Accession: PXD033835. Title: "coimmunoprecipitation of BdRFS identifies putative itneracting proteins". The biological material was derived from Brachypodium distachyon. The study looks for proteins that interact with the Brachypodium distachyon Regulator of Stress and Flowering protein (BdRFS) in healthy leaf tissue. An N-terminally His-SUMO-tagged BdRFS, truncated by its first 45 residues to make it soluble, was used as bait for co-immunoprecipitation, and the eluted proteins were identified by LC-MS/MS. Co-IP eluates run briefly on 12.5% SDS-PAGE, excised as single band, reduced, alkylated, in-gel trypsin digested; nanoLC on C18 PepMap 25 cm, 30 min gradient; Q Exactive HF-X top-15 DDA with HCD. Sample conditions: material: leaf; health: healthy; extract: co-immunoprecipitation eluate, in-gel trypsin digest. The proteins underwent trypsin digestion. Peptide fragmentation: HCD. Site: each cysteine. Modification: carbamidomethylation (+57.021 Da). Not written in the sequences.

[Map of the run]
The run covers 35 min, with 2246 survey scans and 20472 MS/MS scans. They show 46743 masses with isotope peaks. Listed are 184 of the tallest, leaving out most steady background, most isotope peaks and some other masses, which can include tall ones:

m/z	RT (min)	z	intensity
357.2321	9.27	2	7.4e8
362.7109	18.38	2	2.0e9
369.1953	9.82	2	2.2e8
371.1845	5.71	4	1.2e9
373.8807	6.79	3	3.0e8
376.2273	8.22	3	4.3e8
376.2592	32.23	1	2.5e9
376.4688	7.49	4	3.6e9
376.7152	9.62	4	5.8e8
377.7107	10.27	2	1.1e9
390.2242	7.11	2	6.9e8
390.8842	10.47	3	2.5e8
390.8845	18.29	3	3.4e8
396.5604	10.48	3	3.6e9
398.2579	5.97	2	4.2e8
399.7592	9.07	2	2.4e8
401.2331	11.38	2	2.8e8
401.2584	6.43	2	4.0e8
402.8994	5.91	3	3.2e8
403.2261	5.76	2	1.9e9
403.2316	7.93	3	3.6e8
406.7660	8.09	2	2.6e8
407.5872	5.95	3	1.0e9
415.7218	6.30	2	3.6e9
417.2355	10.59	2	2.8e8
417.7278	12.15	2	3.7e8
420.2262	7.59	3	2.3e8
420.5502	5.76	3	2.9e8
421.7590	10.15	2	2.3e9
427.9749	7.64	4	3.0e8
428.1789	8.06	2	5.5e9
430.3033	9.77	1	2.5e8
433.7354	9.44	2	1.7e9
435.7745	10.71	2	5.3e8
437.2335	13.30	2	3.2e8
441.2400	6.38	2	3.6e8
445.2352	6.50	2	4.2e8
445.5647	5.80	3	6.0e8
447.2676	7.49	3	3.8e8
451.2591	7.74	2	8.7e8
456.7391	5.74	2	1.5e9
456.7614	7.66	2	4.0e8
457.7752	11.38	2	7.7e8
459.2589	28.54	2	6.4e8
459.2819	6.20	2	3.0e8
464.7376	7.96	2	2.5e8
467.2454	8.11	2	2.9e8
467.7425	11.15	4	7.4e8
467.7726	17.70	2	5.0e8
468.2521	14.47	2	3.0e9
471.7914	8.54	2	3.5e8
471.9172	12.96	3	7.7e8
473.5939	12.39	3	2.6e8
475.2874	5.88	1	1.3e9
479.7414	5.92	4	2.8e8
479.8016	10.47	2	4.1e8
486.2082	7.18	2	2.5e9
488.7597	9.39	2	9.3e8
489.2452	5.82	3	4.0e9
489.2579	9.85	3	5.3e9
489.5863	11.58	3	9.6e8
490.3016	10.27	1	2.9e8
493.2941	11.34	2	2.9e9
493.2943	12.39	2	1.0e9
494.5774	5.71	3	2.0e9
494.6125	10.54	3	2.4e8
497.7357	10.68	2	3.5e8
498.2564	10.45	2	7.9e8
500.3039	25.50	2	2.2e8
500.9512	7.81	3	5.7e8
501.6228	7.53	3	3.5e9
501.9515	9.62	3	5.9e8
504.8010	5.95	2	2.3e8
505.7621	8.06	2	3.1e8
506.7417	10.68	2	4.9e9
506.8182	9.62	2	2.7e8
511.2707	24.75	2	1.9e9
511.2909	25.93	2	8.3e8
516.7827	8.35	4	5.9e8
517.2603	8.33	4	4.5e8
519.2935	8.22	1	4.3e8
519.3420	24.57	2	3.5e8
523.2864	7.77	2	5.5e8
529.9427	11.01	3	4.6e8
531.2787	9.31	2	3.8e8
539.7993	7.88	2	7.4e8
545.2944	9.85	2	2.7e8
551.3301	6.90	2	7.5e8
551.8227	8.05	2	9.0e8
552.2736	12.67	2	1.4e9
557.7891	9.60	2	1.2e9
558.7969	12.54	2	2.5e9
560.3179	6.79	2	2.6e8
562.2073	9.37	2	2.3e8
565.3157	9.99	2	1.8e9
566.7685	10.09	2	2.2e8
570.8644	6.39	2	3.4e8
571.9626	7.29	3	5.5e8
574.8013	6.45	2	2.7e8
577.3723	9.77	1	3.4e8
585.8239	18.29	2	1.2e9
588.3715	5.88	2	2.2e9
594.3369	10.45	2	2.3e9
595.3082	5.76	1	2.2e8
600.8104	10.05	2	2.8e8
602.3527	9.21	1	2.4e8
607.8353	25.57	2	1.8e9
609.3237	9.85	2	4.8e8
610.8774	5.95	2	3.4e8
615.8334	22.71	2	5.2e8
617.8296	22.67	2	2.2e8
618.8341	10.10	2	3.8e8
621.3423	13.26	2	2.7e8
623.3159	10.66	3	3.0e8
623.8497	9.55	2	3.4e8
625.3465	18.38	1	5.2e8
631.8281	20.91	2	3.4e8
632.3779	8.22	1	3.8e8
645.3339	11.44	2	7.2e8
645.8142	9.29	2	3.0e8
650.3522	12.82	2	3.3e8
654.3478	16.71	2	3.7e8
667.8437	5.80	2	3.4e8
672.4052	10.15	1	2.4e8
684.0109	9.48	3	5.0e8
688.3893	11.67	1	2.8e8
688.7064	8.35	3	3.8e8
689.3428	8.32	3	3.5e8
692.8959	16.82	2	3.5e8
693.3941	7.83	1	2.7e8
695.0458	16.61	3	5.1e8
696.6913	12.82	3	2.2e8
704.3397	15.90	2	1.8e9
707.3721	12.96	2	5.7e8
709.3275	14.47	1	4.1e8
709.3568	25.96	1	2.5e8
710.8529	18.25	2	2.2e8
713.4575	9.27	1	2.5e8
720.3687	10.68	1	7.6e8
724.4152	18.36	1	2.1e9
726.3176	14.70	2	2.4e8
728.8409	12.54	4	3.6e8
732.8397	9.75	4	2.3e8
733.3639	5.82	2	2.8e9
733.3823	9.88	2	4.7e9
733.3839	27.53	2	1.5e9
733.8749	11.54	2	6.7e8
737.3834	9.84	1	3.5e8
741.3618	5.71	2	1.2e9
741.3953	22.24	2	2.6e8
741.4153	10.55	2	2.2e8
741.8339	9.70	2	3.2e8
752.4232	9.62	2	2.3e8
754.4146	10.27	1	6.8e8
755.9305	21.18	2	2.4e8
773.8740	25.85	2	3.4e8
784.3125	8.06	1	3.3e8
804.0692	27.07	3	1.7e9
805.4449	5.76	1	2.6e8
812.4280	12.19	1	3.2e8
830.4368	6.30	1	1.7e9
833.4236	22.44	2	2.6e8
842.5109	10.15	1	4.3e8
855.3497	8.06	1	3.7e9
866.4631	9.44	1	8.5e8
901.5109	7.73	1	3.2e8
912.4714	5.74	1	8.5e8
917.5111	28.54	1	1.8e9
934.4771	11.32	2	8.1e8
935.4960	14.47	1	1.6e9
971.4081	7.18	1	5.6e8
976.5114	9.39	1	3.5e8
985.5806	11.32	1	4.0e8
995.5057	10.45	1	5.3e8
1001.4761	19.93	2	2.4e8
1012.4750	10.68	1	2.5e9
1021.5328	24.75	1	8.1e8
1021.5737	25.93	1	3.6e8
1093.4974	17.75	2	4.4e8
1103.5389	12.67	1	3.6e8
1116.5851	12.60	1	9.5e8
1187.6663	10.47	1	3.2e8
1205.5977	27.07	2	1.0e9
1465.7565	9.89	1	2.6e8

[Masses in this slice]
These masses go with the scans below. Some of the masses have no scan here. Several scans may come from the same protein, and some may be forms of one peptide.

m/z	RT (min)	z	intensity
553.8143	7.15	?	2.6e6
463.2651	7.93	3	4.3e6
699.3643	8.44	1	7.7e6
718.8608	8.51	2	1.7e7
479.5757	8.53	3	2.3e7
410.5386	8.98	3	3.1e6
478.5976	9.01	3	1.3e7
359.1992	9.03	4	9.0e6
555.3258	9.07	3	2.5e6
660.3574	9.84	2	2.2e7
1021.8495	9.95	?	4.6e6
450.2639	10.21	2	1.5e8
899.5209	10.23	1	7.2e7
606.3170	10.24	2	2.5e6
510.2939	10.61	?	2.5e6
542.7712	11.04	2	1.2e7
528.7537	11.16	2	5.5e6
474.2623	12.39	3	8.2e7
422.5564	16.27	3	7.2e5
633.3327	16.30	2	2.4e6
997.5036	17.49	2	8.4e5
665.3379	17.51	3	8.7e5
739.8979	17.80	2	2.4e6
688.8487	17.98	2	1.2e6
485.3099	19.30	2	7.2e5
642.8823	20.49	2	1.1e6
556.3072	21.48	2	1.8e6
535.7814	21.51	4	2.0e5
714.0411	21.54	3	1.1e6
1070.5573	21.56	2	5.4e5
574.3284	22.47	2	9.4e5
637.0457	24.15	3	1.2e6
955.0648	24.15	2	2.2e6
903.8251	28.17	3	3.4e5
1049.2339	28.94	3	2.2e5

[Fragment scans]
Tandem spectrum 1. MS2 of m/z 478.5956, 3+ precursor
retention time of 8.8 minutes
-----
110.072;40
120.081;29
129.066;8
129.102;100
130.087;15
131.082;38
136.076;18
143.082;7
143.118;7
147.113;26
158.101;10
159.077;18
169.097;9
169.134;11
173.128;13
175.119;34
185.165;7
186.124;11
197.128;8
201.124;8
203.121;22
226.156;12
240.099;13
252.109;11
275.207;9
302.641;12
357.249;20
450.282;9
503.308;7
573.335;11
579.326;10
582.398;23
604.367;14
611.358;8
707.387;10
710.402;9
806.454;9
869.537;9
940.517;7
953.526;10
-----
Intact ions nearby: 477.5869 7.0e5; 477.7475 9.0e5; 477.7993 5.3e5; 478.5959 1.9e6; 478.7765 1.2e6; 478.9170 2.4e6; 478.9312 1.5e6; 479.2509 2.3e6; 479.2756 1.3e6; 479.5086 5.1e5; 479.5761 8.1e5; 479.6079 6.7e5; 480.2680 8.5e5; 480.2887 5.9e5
Sequences that fit:
* SATSSMTSVPKPLK, 90%
From: 26S proteasome non-ATPase regulatory subunit 2 homolog (LOC100837709, I1HX57)
Marked peaks: 147.11: y1 | 357.25: y3 | 582.40: y5 | 159.08: b2 | 129.10: y1-H2O | 130.09: y1-NH3 | 131.08: a2

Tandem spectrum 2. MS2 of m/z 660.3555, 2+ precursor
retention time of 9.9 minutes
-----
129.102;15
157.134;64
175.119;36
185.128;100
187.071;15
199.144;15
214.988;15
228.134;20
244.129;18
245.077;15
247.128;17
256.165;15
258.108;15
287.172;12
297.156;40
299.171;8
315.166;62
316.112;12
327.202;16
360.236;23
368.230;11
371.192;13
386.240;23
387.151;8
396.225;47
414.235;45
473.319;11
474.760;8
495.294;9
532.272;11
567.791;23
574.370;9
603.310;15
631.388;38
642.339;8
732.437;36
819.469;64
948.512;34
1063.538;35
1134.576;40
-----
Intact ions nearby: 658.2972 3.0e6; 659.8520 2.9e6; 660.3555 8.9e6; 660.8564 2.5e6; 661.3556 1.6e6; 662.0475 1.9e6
Sequences that fit:
* LAADNSVSVVDTK as its M+1 isotope, 25%
From: DUF2921 domain-containing protein (BRADI_2g46502v3, A0A2K2DEA5), if the peptide is right
Marked peaks: 948.51: y9 | 474.76: y9++ | 1063.54: y10 | 532.27: y10++ | 1134.58: y11 | 567.79: y11++ | 603.31: y12++ | 185.13: b2 | 256.17: b3 | 371.19: b4 | 129.10: y1-H2O | 157.13: a2

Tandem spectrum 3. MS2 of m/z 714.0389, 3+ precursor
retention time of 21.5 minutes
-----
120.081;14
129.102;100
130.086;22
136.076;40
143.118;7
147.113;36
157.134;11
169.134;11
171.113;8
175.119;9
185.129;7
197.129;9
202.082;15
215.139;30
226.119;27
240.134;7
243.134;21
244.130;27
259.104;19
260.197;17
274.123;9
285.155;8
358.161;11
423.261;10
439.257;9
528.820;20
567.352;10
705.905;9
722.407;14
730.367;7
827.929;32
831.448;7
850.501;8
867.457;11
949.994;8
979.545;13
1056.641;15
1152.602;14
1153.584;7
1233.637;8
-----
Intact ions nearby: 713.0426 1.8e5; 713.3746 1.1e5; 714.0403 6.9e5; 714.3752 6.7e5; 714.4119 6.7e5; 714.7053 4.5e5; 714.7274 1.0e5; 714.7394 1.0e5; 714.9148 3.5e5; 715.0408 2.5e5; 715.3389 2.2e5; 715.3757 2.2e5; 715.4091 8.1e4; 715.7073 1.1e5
Sequences that fit:
* LEDKPVGQYMEKAEVYLK, 99%
From: Uncharacterized protein (LOC100843983, I1HZG4)
Marked peaks: 147.11: y1 | 260.20: y2 | 423.26: y3 | 722.41: y6 | 850.50: y7 | 979.55: y8 | 827.93: y14++ | 243.13: b2 | 358.16: b3 | 867.46: b8 | 129.10: y1-H2O | 130.09: y1-NH3 | 215.14: a2 | 285.16: internal VGQ | 136.08: immonium Y

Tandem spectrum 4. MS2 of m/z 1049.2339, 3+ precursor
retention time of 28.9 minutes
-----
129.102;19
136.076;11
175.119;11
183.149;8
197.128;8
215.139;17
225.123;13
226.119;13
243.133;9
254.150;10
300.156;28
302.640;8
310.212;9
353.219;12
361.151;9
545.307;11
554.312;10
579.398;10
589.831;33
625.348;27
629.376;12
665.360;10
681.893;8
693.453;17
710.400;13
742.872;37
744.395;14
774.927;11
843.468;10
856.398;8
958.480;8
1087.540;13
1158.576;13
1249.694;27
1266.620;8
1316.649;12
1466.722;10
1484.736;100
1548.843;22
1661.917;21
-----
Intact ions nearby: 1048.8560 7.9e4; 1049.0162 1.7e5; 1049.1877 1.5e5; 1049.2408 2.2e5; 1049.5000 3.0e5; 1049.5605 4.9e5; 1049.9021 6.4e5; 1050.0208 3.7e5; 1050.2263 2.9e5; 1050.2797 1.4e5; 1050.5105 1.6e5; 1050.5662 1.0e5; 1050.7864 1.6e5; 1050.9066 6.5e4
Sequences that fit:
* RLPVINPSTEAAIGEIPAGTAEDVDAAVAAAR, 90%
From: betaine-aldehyde dehydrogenase (LOC100845613, I1I751)
Marked peaks: 175.12: y1 | 629.38: y7 | 744.40: y8 | 843.47: y9 | 1087.54: y11 | 1158.58: y12 | 1316.65: y14 | 1484.74: y16 | 742.87: y16++ | 579.40: b5 | 554.31: b10++ | 589.83: b11++ | 1249.69: b12 | 625.35: b12++ | 681.89: b13++ | 710.40: b14++ | 1548.84: b15 | 774.93: b15++ | 1661.92: b16 | 1466.72: y16-H2O | 545.31: b10-H2O++ | 197.13: internal PV | 215.14: internal EI-CO | 225.12: internal EI-H2O | 226.12: internal PAG | 243.13: internal EI | 300.16: internal IGE | 310.21: internal LPV

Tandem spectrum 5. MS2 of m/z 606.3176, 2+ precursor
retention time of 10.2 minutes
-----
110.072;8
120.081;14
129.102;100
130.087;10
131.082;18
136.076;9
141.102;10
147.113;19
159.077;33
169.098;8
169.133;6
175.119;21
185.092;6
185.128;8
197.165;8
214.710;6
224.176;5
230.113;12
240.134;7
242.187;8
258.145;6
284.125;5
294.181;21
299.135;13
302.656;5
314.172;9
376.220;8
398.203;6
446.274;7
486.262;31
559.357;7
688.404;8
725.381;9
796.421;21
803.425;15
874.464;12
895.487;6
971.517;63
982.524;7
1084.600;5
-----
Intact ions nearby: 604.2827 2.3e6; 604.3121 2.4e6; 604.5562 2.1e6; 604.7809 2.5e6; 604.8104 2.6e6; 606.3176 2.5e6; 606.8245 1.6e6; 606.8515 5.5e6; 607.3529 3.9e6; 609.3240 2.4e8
Sequences that fit:
* SAASVATTFTQK, 99%
From: Purple acid phosphatase (LOC100828188, I1HSI5)
Marked peaks: 147.11: y1 | 376.22: y3 | 725.38: y6 | 796.42: y7 | 895.49: y8 | 982.52: y9 | 159.08: b2 | 230.11: b3 | 129.10: y1-H2O | 130.09: y1-NH3 | 258.15: y2-NH3 | 299.14: b4-H2O | 398.20: b5-H2O | 131.08: a2 | 120.08: immonium F

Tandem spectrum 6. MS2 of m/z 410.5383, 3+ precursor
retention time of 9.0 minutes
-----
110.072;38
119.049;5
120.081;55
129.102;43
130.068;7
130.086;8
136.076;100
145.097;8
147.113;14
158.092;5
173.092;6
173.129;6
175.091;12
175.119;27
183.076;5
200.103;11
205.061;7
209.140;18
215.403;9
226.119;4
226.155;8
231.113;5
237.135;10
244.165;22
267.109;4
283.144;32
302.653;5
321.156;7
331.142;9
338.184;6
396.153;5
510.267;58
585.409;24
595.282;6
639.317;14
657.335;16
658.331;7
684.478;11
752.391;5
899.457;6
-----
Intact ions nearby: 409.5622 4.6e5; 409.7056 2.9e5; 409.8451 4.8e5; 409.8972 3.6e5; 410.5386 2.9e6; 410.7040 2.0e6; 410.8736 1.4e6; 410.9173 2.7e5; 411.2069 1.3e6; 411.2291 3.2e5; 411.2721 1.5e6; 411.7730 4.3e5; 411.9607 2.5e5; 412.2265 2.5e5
Sequences that fit:
* MAQFLEEHPK, 99%
From: plant cystathionine gamma-synthase (LOC100837599, A0A0Q3KAS7)
Marked peaks: 147.11: y1 | 244.17: y2 | 510.27: y4 | 639.32: y5 | 752.39: y6 | 899.46: y7 | 331.14: b3 | 129.10: y1-H2O | 130.09: y1-NH3 | 226.16: y2-H2O | 175.09: a2 | 396.15: internal EEH | 110.07: immonium H | 120.08: immonium F

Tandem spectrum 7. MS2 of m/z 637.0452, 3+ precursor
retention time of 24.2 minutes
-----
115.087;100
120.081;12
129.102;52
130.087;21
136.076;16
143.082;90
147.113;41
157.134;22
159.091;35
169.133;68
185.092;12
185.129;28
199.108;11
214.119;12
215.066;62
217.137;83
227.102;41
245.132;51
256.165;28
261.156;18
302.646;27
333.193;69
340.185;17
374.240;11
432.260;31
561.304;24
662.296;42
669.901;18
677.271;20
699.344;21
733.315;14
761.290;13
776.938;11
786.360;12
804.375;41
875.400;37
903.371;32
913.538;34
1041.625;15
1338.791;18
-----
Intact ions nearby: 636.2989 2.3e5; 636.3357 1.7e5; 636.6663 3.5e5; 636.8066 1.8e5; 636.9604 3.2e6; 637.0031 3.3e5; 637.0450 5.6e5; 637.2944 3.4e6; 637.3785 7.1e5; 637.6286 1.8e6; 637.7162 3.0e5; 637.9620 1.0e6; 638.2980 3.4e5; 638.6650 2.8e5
Sequences that fit:
* IMIAAAPTVKPVTLELGGK, 90%
From: betaine-aldehyde dehydrogenase (LOC100845613, I1I751)
Marked peaks: 147.11: y1 | 261.16: y3 | 374.24: y4 | 913.54: y9 | 1041.63: y10 | 1338.79: y13 | 669.90: y13++ | 245.13: b2 | 129.10: y1-H2O | 130.09: y1-NH3 | 217.14: a2 | 214.12: internal AAA | 256.17: internal IAA

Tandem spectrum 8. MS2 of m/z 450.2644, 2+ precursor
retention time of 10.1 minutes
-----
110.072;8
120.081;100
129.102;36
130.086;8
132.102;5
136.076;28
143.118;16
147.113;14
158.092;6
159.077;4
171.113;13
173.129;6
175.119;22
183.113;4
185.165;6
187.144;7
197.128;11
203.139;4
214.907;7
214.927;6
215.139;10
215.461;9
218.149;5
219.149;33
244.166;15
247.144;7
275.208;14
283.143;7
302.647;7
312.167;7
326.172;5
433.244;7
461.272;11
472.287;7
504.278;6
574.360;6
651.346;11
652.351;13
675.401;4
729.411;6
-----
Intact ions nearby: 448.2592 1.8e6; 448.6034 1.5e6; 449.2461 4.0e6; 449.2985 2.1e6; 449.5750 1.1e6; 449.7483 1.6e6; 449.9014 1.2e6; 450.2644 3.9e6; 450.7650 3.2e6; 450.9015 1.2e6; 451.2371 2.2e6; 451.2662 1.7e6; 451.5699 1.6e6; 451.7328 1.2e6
Sequences that fit:
* VAASVDLPK, 90%
From: Ubiquitin carboxyl-terminal hydrolase (LOC100833268, A0A2K2D715)
Marked peaks: 147.11: y1 | 244.17: y2 | 729.41: y7 | 171.11: b2 | 129.10: y1-H2O | 130.09: y1-NH3 | 143.12: a2

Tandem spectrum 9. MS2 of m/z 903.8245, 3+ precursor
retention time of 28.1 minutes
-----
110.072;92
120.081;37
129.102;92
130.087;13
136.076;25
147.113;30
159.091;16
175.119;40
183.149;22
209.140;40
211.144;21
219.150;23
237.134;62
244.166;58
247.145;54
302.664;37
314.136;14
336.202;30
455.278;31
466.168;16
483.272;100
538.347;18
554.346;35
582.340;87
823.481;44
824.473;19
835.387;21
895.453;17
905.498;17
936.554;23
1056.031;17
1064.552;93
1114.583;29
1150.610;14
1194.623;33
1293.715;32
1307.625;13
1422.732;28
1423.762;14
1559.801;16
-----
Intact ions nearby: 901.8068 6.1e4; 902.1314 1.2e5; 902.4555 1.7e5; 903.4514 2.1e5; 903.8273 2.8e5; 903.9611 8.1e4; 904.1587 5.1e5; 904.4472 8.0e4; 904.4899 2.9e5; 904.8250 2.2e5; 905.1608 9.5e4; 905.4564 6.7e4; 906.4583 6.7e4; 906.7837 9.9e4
Sequences that fit:
* VFVHVPSEIAAHEVEEIGVEHLLR, 90%
From: MPN domain-containing protein (LOC100825567, I1J2Y6)
Marked peaks: 175.12: y1 | 538.35: y4 | 823.48: y7 | 936.55: y8 | 1293.72: y11 | 1422.73: y12 | 1559.80: y13 | 1064.55: y19++ | 247.15: b2 | 483.27: b4 | 582.34: b5 | 895.45: b8 | 1150.61: b11 | 1056.03: y19-NH3++ | 219.15: a2 | 455.28: a4 | 554.35: a5 | 209.14: internal VH-CO | 237.13: internal VH | 314.14: internal PSE | 336.20: internal VHV | 110.07: immonium H | 120.08: immonium F

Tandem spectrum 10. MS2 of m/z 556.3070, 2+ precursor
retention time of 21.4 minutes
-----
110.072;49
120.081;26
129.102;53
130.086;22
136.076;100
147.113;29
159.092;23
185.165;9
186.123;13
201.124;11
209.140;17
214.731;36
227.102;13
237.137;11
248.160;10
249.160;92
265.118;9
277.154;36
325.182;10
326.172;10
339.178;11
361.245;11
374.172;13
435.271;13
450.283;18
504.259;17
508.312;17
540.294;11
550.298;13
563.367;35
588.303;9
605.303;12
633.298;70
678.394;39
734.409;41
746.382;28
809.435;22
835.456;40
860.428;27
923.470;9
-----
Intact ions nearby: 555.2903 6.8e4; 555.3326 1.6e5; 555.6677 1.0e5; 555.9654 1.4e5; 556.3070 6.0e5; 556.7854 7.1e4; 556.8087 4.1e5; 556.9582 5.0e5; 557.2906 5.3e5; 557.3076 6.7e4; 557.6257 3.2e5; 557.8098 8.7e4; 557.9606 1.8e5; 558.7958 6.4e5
Sequences that fit:
* IYTPEFLTK, 99%
From: NADP-dependent oxidoreductase domain-containing protein (LOC100829425, I1H3Z8)
Marked peaks: 147.11: y1 | 248.16: y2 | 361.25: y3 | 508.31: y4 | 734.41: y6 | 835.46: y7 | 277.15: b2 | 129.10: y1-H2O | 130.09: y1-NH3 | 249.16: a2 | 227.10: internal PE | 265.12: internal YT | 374.17: internal PEF | 588.30: internal PEFLT | 120.08: immonium F | 136.08: immonium Y

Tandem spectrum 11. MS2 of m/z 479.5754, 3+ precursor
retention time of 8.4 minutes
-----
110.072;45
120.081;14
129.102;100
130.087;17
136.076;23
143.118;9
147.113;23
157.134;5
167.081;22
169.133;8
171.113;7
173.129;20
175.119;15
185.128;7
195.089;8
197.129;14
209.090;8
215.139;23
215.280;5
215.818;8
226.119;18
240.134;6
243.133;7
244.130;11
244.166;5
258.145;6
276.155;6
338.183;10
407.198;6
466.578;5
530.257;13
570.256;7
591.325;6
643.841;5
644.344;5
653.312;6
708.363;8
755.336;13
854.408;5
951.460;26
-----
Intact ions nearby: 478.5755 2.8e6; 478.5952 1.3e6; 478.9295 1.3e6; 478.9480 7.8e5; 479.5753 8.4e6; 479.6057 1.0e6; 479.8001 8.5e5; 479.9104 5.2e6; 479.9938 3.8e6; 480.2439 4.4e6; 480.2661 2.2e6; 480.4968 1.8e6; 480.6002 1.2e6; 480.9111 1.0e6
Against scan 3, the neutral mass is about 703.39 Da lighter. Recurring here: that scan's b2 and y1. Shifted by that mass: scan 3's y8 to 276.16 (y2 here).
Sequences that fit:
* LEDKPVGQYMEK, 99%
From: Uncharacterized protein (LOC100843983, I1HZG4)
Marked peaks: 147.11: y1 | 276.16: y2 | 407.20: y3 | 570.26: y4 | 755.34: y6 | 854.41: y7 | 951.46: y8 | 243.13: b2 | 129.10: y1-H2O | 130.09: y1-NH3 | 258.15: y2-H2O | 653.31: y11-H2O++ | 215.14: a2 | 136.08: immonium Y

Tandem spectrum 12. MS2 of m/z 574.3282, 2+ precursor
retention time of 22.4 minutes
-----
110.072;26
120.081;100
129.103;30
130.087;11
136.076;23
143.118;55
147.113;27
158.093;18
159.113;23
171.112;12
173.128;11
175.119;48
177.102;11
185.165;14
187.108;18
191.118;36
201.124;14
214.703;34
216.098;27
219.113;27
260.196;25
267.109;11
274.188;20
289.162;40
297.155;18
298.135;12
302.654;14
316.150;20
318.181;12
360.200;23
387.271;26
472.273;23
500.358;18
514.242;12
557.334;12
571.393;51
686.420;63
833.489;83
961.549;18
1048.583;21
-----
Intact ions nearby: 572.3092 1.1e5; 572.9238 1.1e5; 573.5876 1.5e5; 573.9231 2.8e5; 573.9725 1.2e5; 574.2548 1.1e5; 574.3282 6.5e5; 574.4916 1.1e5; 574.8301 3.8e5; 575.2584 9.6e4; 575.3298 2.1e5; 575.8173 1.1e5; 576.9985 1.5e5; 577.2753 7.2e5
Sequences that fit:
* VSQFDALIVR, 99%
From: D-3-phosphoglycerate dehydrogenase (LOC100841053, I1I7I4)
Marked peaks: 175.12: y1 | 274.19: y2 | 387.27: y3 | 500.36: y4 | 571.39: y5 | 686.42: y6 | 833.49: y7 | 961.55: y8 | 1048.58: y9 | 187.11: b2 | 158.09: y1-NH3 | 472.27: y8-H2O++ | 297.16: b3-H2O | 159.11: a2 | 216.10: internal SQ | 120.08: immonium F

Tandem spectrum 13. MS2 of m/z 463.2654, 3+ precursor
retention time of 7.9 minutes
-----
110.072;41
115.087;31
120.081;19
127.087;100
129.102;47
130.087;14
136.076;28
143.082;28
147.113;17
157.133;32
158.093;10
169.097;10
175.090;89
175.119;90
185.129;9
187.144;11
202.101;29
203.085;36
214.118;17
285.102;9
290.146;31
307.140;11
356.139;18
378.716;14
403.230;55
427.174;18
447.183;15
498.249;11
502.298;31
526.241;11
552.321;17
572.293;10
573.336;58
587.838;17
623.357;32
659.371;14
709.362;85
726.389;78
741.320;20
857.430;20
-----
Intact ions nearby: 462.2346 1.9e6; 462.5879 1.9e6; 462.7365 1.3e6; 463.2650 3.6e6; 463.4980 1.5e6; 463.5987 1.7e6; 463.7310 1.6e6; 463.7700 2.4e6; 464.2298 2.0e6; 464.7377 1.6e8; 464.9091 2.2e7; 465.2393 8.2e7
Sequences that fit:
* AAAAAAVVRPYTAR, 90%
From: Cyclic phosphodiesterase (LOC100828082, I1HHK0)
Marked peaks: 175.12: y1 | 552.32: y10++ | 587.84: y11++ | 623.36: y12++ | 143.08: b2 | 214.12: b3 | 158.09: y1-NH3 | 115.09: a2 | 136.08: immonium Y

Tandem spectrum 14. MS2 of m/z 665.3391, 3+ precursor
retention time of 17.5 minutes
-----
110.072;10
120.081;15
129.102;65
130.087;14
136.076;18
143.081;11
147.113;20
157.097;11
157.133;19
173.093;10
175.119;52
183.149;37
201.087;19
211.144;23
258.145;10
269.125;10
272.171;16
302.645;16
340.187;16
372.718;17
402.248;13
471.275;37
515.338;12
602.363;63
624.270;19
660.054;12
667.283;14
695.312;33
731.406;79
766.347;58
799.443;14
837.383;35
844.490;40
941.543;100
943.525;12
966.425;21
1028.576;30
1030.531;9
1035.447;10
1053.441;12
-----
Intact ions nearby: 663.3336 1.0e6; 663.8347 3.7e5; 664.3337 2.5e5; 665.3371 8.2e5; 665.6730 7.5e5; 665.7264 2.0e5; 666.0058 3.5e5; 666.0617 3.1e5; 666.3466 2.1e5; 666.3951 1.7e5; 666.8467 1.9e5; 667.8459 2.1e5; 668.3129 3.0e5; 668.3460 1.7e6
Sequences that fit:
* VSHDNAAAAESPLESIQVR, 99%
From: D-3-phosphoglycerate dehydrogenase (LOC100841053, I1I7I4)
Marked peaks: 175.12: y1 | 402.25: y3 | 515.34: y4 | 602.36: y5 | 731.41: y6 | 844.49: y7 | 941.54: y8 | 471.28: y8++ | 1028.58: y9 | 624.27: b6 | 695.31: b7 | 766.35: b8 | 837.38: b9 | 966.43: b10 | 1035.45: b11-H2O | 143.08: internal AA | 173.09: internal AE-CO | 183.15: internal PL-CO | 201.09: internal AE | 211.14: internal PL | 340.19: internal PLE | 110.07: immonium H

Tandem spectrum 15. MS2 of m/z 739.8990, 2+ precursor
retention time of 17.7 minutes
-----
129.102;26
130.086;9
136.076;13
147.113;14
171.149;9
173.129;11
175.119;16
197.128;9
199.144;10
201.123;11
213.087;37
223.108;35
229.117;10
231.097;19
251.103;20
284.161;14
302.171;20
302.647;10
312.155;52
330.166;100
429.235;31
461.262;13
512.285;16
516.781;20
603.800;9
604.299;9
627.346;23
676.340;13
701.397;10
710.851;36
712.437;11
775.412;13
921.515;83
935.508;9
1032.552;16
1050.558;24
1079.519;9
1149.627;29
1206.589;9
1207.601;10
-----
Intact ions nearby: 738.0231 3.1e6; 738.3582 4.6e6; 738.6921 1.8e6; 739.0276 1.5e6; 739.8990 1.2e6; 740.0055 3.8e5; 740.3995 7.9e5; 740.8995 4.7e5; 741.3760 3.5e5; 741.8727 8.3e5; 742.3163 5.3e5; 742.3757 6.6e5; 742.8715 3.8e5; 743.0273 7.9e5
Sequences that fit:
* (ac)-STVVEPALQHEVK, 99%
From: Small ribosomal subunit protein uS7c (LOC100833689, I1HC79)
Marked peaks: 147.11: y1 | 512.29: y4 | 921.52: y8 | 461.26: y8++ | 1050.56: y9 | 1149.63: y10 | 231.10: b2 | 330.17: b3 | 429.24: b4 | 129.10: y1-H2O | 130.09: y1-NH3 | 1032.55: y9-H2O | 516.78: y9-H2O++ | 213.09: b2-H2O | 312.16: b3-H2O | 302.17: a3 | 171.15: internal VV-CO | 173.13: internal TV-CO | 199.14: internal VV | 201.12: internal TV | 229.12: internal VE | 676.34: internal PALQHE

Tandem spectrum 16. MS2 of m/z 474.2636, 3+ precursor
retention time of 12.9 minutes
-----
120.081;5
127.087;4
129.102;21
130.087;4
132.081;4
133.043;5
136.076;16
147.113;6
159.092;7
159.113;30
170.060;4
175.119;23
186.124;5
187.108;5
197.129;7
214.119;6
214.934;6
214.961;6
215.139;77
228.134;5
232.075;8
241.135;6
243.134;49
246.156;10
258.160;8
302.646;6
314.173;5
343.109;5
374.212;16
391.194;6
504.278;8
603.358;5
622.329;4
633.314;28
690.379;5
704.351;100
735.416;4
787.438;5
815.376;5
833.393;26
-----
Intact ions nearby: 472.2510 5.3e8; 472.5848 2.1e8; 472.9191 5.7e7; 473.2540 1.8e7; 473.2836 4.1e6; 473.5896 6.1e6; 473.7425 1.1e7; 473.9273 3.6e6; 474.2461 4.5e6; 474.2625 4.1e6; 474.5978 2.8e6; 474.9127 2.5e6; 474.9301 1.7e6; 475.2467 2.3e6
Sequences that fit:
* YKQITPSVLSER, 90%
From: 40S ribosomal protein S25 (LOC100829243, I1IT22)
Marked peaks: 175.12: y1 | 391.19: y3 | 504.28: y4 | 690.38: y6 | 787.44: y7 | 136.08: immonium Y

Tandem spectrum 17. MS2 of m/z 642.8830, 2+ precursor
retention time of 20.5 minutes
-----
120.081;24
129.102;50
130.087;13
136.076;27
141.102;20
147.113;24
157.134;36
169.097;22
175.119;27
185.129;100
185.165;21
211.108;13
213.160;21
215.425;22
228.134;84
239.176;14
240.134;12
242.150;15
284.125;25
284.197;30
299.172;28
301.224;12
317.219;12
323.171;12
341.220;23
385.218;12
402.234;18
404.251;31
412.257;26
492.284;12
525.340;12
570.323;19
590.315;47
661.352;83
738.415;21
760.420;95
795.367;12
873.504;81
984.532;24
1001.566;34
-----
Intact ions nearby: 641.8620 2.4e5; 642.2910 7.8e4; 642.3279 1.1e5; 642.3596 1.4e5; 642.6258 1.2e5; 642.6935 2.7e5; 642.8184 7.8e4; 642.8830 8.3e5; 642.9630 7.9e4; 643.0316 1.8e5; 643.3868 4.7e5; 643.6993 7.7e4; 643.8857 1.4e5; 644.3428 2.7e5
Sequences that fit:
* LAVQLVAGESGIK, 99%
From: D-3-phosphoglycerate dehydrogenase (LOC100841053, I1I7I4)
Marked peaks: 147.11: y1 | 317.22: y3 | 404.25: y4 | 590.32: y6 | 661.35: y7 | 760.42: y8 | 873.50: y9 | 1001.57: y10 | 185.13: b2 | 284.20: b3 | 412.26: b4 | 525.34: b5 | 129.10: y1-H2O | 130.09: y1-NH3 | 984.53: y10-NH3 | 492.28: y10-H2O++ | 157.13: a2 | 185.17: internal LV-CO | 213.16: internal LV | 228.13: internal VQ | 242.15: internal QL | 299.17: internal AVQ | 341.22: internal VQL

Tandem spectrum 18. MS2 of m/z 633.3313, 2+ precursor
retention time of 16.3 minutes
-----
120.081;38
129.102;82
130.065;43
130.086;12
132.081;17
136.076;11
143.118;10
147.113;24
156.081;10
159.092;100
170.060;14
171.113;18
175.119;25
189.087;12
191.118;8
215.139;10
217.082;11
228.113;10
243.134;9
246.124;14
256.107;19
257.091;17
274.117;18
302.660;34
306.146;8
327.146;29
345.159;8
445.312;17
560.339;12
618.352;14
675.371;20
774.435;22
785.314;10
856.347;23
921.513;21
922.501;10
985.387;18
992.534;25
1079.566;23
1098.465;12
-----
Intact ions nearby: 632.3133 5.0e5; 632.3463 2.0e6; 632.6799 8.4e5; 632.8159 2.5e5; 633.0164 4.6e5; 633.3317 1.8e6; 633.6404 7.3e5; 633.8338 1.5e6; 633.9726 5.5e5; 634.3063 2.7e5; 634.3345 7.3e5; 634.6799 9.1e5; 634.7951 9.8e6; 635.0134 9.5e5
Sequences that fit:
* WSAFVDDGKIK, 99%
From: Glutaredoxin-dependent peroxiredoxin (LOC100832637, I1HE99)
Marked peaks: 147.11: y1 | 445.31: y4 | 560.34: y5 | 675.37: y6 | 774.44: y7 | 921.51: y8 | 992.53: y9 | 1079.57: y10 | 274.12: b2 | 345.16: b3 | 129.10: y1-H2O | 130.09: y1-NH3 | 256.11: b2-H2O | 327.15: b3-H2O | 246.12: a2 | 306.15: internal SAF | 120.08: immonium F | 159.09: immonium W

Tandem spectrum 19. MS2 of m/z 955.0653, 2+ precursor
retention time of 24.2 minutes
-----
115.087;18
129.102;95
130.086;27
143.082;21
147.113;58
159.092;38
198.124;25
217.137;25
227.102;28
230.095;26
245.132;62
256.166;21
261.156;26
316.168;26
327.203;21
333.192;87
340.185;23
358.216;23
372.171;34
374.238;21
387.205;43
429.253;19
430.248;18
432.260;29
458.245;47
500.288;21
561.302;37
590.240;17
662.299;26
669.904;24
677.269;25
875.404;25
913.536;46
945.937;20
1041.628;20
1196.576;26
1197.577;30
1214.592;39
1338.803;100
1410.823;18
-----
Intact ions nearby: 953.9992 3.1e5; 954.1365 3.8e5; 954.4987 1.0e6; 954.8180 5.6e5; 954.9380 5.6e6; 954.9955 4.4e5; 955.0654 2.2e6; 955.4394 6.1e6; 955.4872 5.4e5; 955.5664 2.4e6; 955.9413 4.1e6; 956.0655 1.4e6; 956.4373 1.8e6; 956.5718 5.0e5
Same neutral mass as scan 7, in a different charge state and at about the same time. Shared peaks include that scan's b2, y1, y3, y4, y9, y10, y13 and y13++.
Sequences that fit:
* IMIAAAPTVKPVTLELGGK, 99%
From: betaine-aldehyde dehydrogenase (LOC100845613, I1I751)
Marked peaks: 147.11: y1 | 261.16: y3 | 374.24: y4 | 913.54: y9 | 1041.63: y10 | 1338.80: y13 | 669.90: y13++ | 245.13: b2 | 358.22: b3 | 429.25: b4 | 500.29: b5 | 129.10: y1-H2O | 130.09: y1-NH3 | 217.14: a2 | 256.17: internal IAA | 316.17: internal MIA | 327.20: internal IAAA | 387.21: internal MIAA

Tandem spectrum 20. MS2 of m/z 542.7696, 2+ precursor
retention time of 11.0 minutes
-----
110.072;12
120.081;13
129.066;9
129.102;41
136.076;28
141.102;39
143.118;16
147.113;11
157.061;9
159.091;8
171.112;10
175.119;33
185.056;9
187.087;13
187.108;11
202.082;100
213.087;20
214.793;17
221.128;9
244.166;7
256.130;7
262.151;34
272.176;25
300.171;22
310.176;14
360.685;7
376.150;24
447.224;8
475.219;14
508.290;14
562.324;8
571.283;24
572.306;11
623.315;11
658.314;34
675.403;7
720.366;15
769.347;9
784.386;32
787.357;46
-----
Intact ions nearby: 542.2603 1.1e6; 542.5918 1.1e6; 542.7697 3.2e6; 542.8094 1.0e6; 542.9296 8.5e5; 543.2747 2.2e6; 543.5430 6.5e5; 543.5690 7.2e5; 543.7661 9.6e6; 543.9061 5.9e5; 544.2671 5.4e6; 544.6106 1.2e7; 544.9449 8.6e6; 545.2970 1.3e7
Sequences that fit:
* SNVPDYVYK, 99%
From: Citrate synthase (LOC100821411, I1HYA2)
Marked peaks: 147.11: y1 | 310.18: y2 | 572.31: y4 | 784.39: y6 | 202.08: b2 | 129.10: y1-H2O | 185.06: b2-NH3 | 376.15: internal PDY | 475.22: internal VPDY | 136.08: immonium Y

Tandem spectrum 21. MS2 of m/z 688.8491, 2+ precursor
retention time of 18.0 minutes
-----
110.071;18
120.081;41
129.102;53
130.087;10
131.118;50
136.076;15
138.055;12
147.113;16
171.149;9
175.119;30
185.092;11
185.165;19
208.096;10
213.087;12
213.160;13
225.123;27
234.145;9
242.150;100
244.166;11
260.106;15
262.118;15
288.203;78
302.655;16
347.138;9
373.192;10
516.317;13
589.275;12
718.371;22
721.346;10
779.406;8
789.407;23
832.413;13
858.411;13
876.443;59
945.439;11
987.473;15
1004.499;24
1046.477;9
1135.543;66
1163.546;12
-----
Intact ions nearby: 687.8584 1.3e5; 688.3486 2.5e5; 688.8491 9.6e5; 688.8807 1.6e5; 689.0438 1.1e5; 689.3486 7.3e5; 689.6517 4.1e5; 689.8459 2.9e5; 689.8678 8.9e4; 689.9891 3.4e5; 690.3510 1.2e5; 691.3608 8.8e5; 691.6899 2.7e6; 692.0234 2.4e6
Sequences that fit:
* LQMQSASDLDLR, 99%
From: Citrate synthase (LOC100821411, I1HYA2)
Marked peaks: 175.12: y1 | 288.20: y2 | 516.32: y4 | 718.37: y6 | 789.41: y7 | 876.44: y8 | 1004.50: y9 | 1135.54: y10 | 242.15: b2 | 373.19: b3 | 987.47: y9-NH3 | 225.12: b2-NH3 | 260.11: internal QM | 347.14: internal MQS

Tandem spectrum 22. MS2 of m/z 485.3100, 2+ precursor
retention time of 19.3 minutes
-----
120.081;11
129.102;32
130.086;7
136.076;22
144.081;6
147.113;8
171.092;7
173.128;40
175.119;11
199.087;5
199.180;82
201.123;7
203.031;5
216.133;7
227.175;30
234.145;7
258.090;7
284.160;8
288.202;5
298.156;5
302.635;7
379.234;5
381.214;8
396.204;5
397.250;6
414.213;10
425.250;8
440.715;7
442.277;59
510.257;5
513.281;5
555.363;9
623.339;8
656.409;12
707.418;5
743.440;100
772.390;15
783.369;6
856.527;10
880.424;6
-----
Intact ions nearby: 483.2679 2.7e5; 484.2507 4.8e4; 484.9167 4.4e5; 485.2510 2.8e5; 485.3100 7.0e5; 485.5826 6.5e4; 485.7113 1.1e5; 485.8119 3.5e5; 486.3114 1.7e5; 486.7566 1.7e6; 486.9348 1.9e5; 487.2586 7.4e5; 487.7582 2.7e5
Sequences that fit:
* ILSTIPLGR, 99%
From: 3-oxoacyl-[acyl-carrier-protein] reductase (LOC100826298, I1IWW9)
Marked peaks: 175.12: y1 | 442.28: y4 | 555.36: y5 | 656.41: y6 | 743.44: y7 | 856.53: y8 | 227.18: b2 | 425.25: y4-NH3 | 199.18: a2 | 173.13: internal LS-CO | 201.12: internal LS

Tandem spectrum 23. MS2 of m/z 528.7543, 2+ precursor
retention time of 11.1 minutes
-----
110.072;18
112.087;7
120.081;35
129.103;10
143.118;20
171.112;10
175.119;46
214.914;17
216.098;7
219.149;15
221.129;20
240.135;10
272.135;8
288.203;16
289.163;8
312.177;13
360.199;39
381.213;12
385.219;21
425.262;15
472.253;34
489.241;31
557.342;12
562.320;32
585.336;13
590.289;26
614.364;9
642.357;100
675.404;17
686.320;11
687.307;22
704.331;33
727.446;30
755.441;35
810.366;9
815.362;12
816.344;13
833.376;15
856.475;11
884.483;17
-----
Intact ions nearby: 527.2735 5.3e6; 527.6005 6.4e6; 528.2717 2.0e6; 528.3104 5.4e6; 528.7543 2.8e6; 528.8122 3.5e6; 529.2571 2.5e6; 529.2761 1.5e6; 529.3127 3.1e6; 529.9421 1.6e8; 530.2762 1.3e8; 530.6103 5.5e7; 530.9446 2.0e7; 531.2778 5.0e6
Sequences that fit:
* VFNDESFAK, 60%
From: D-3-phosphoglycerate dehydrogenase (LOC100841053, I1I7I4), if the peptide is right
Marked peaks: 810.37: y7 | 129.10: y1-H2O | 219.15: a2 | 120.08: immonium F

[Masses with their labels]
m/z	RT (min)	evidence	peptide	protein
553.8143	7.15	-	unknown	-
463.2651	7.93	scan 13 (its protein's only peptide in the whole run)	AAAAAAVVRPYTAR	Cyclic phosphodiesterase (I1HHK0) (rests on one peptide)
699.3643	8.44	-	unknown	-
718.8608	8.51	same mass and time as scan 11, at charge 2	LEDKPVGQYMEK	Uncharacterized protein (I1HZG4)
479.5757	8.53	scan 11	LEDKPVGQYMEK	Uncharacterized protein (I1HZG4)
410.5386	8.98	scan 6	MAQFLEEHPK	plant cystathionine gamma-synthase (A0A0Q3KAS7)
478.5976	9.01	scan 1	SATSSMTSVPKPLK	26S proteasome non-ATPase regulatory subunit 2 homolog (I1HX57)
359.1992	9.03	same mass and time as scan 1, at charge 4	SATSSMTSVPKPLK	26S proteasome non-ATPase regulatory subunit 2 homolog (I1HX57)
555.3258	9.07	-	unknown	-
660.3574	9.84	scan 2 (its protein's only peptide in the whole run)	LAADNSVSVVDTK as its M+1 isotope (only a guess)	DUF2921 domain-containing protein (A0A2K2DEA5), if the peptide is right (rests on one peptide)
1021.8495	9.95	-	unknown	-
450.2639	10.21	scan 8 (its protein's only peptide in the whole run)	VAASVDLPK	Ubiquitin carboxyl-terminal hydrolase (A0A2K2D715) (rests on one peptide)
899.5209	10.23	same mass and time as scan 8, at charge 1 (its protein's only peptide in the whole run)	VAASVDLPK	Ubiquitin carboxyl-terminal hydrolase (A0A2K2D715) (rests on one peptide)
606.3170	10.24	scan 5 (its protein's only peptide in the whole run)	SAASVATTFTQK	Purple acid phosphatase (I1HSI5) (rests on one peptide)
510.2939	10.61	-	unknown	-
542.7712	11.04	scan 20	SNVPDYVYK	Citrate synthase (I1HYA2)
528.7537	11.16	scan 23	VFNDESFAK (uncertain)	D-3-phosphoglycerate dehydrogenase (I1I7I4), if the peptide is right
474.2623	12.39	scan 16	YKQITPSVLSER	40S ribosomal protein S25 (I1IT22)
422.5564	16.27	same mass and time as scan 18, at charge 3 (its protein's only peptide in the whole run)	WSAFVDDGKIK	Glutaredoxin-dependent peroxiredoxin (I1HE99) (rests on one peptide)
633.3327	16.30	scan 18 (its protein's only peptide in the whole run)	WSAFVDDGKIK	Glutaredoxin-dependent peroxiredoxin (I1HE99) (rests on one peptide)
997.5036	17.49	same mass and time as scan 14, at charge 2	VSHDNAAAAESPLESIQVR	D-3-phosphoglycerate dehydrogenase (I1I7I4)
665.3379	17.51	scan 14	VSHDNAAAAESPLESIQVR	D-3-phosphoglycerate dehydrogenase (I1I7I4)
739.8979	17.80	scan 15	(ac)-STVVEPALQHEVK	Small ribosomal subunit protein uS7c (I1HC79)
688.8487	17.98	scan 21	LQMQSASDLDLR	Citrate synthase (I1HYA2)
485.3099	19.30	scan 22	ILSTIPLGR	3-oxoacyl-[acyl-carrier-protein] reductase (I1IWW9)
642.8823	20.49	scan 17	LAVQLVAGESGIK	D-3-phosphoglycerate dehydrogenase (I1I7I4)
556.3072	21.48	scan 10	IYTPEFLTK	NADP-dependent oxidoreductase domain-containing protein (I1H3Z8)
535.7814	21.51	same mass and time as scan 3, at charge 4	LEDKPVGQYMEKAEVYLK	Uncharacterized protein (I1HZG4)
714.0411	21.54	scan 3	LEDKPVGQYMEKAEVYLK	Uncharacterized protein (I1HZG4)
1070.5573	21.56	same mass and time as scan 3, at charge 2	LEDKPVGQYMEKAEVYLK	Uncharacterized protein (I1HZG4)
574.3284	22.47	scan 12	VSQFDALIVR	D-3-phosphoglycerate dehydrogenase (I1I7I4)
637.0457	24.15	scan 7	IMIAAAPTVKPVTLELGGK	betaine-aldehyde dehydrogenase (I1I751)
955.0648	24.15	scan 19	IMIAAAPTVKPVTLELGGK	betaine-aldehyde dehydrogenase (I1I751)
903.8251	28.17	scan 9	VFVHVPSEIAAHEVEEIGVEHLLR	MPN domain-containing protein (I1J2Y6)
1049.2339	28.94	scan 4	RLPVINPSTEAAIGEIPAGTAEDVDAAVAAAR	betaine-aldehyde dehydrogenase (I1I751)

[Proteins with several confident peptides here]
- Scans 3 and 11: 2 peptides of Uncharacterized protein (LOC100843983, I1HZG4). These scans cover residues 56-73 of its 133 residues.
- Scans 4, 7 and 19: 2 peptides of betaine-aldehyde dehydrogenase (LOC100845613, I1I751). These scans cover residues 25-56 and 246-264 of its 501 residues.
- Scans 12, 14 and 17: 3 peptides of D-3-phosphoglycerate dehydrogenase (LOC100841053, I1I7I4). These scans cover residues 120-129, 419-431 and 489-507 of its 626 residues. Scan 23 may belong here too.
- Scans 20 and 21: 2 peptides of Citrate synthase (LOC100821411, I1HYA2). These scans cover residues 30-41 and 152-160 of its 472 residues.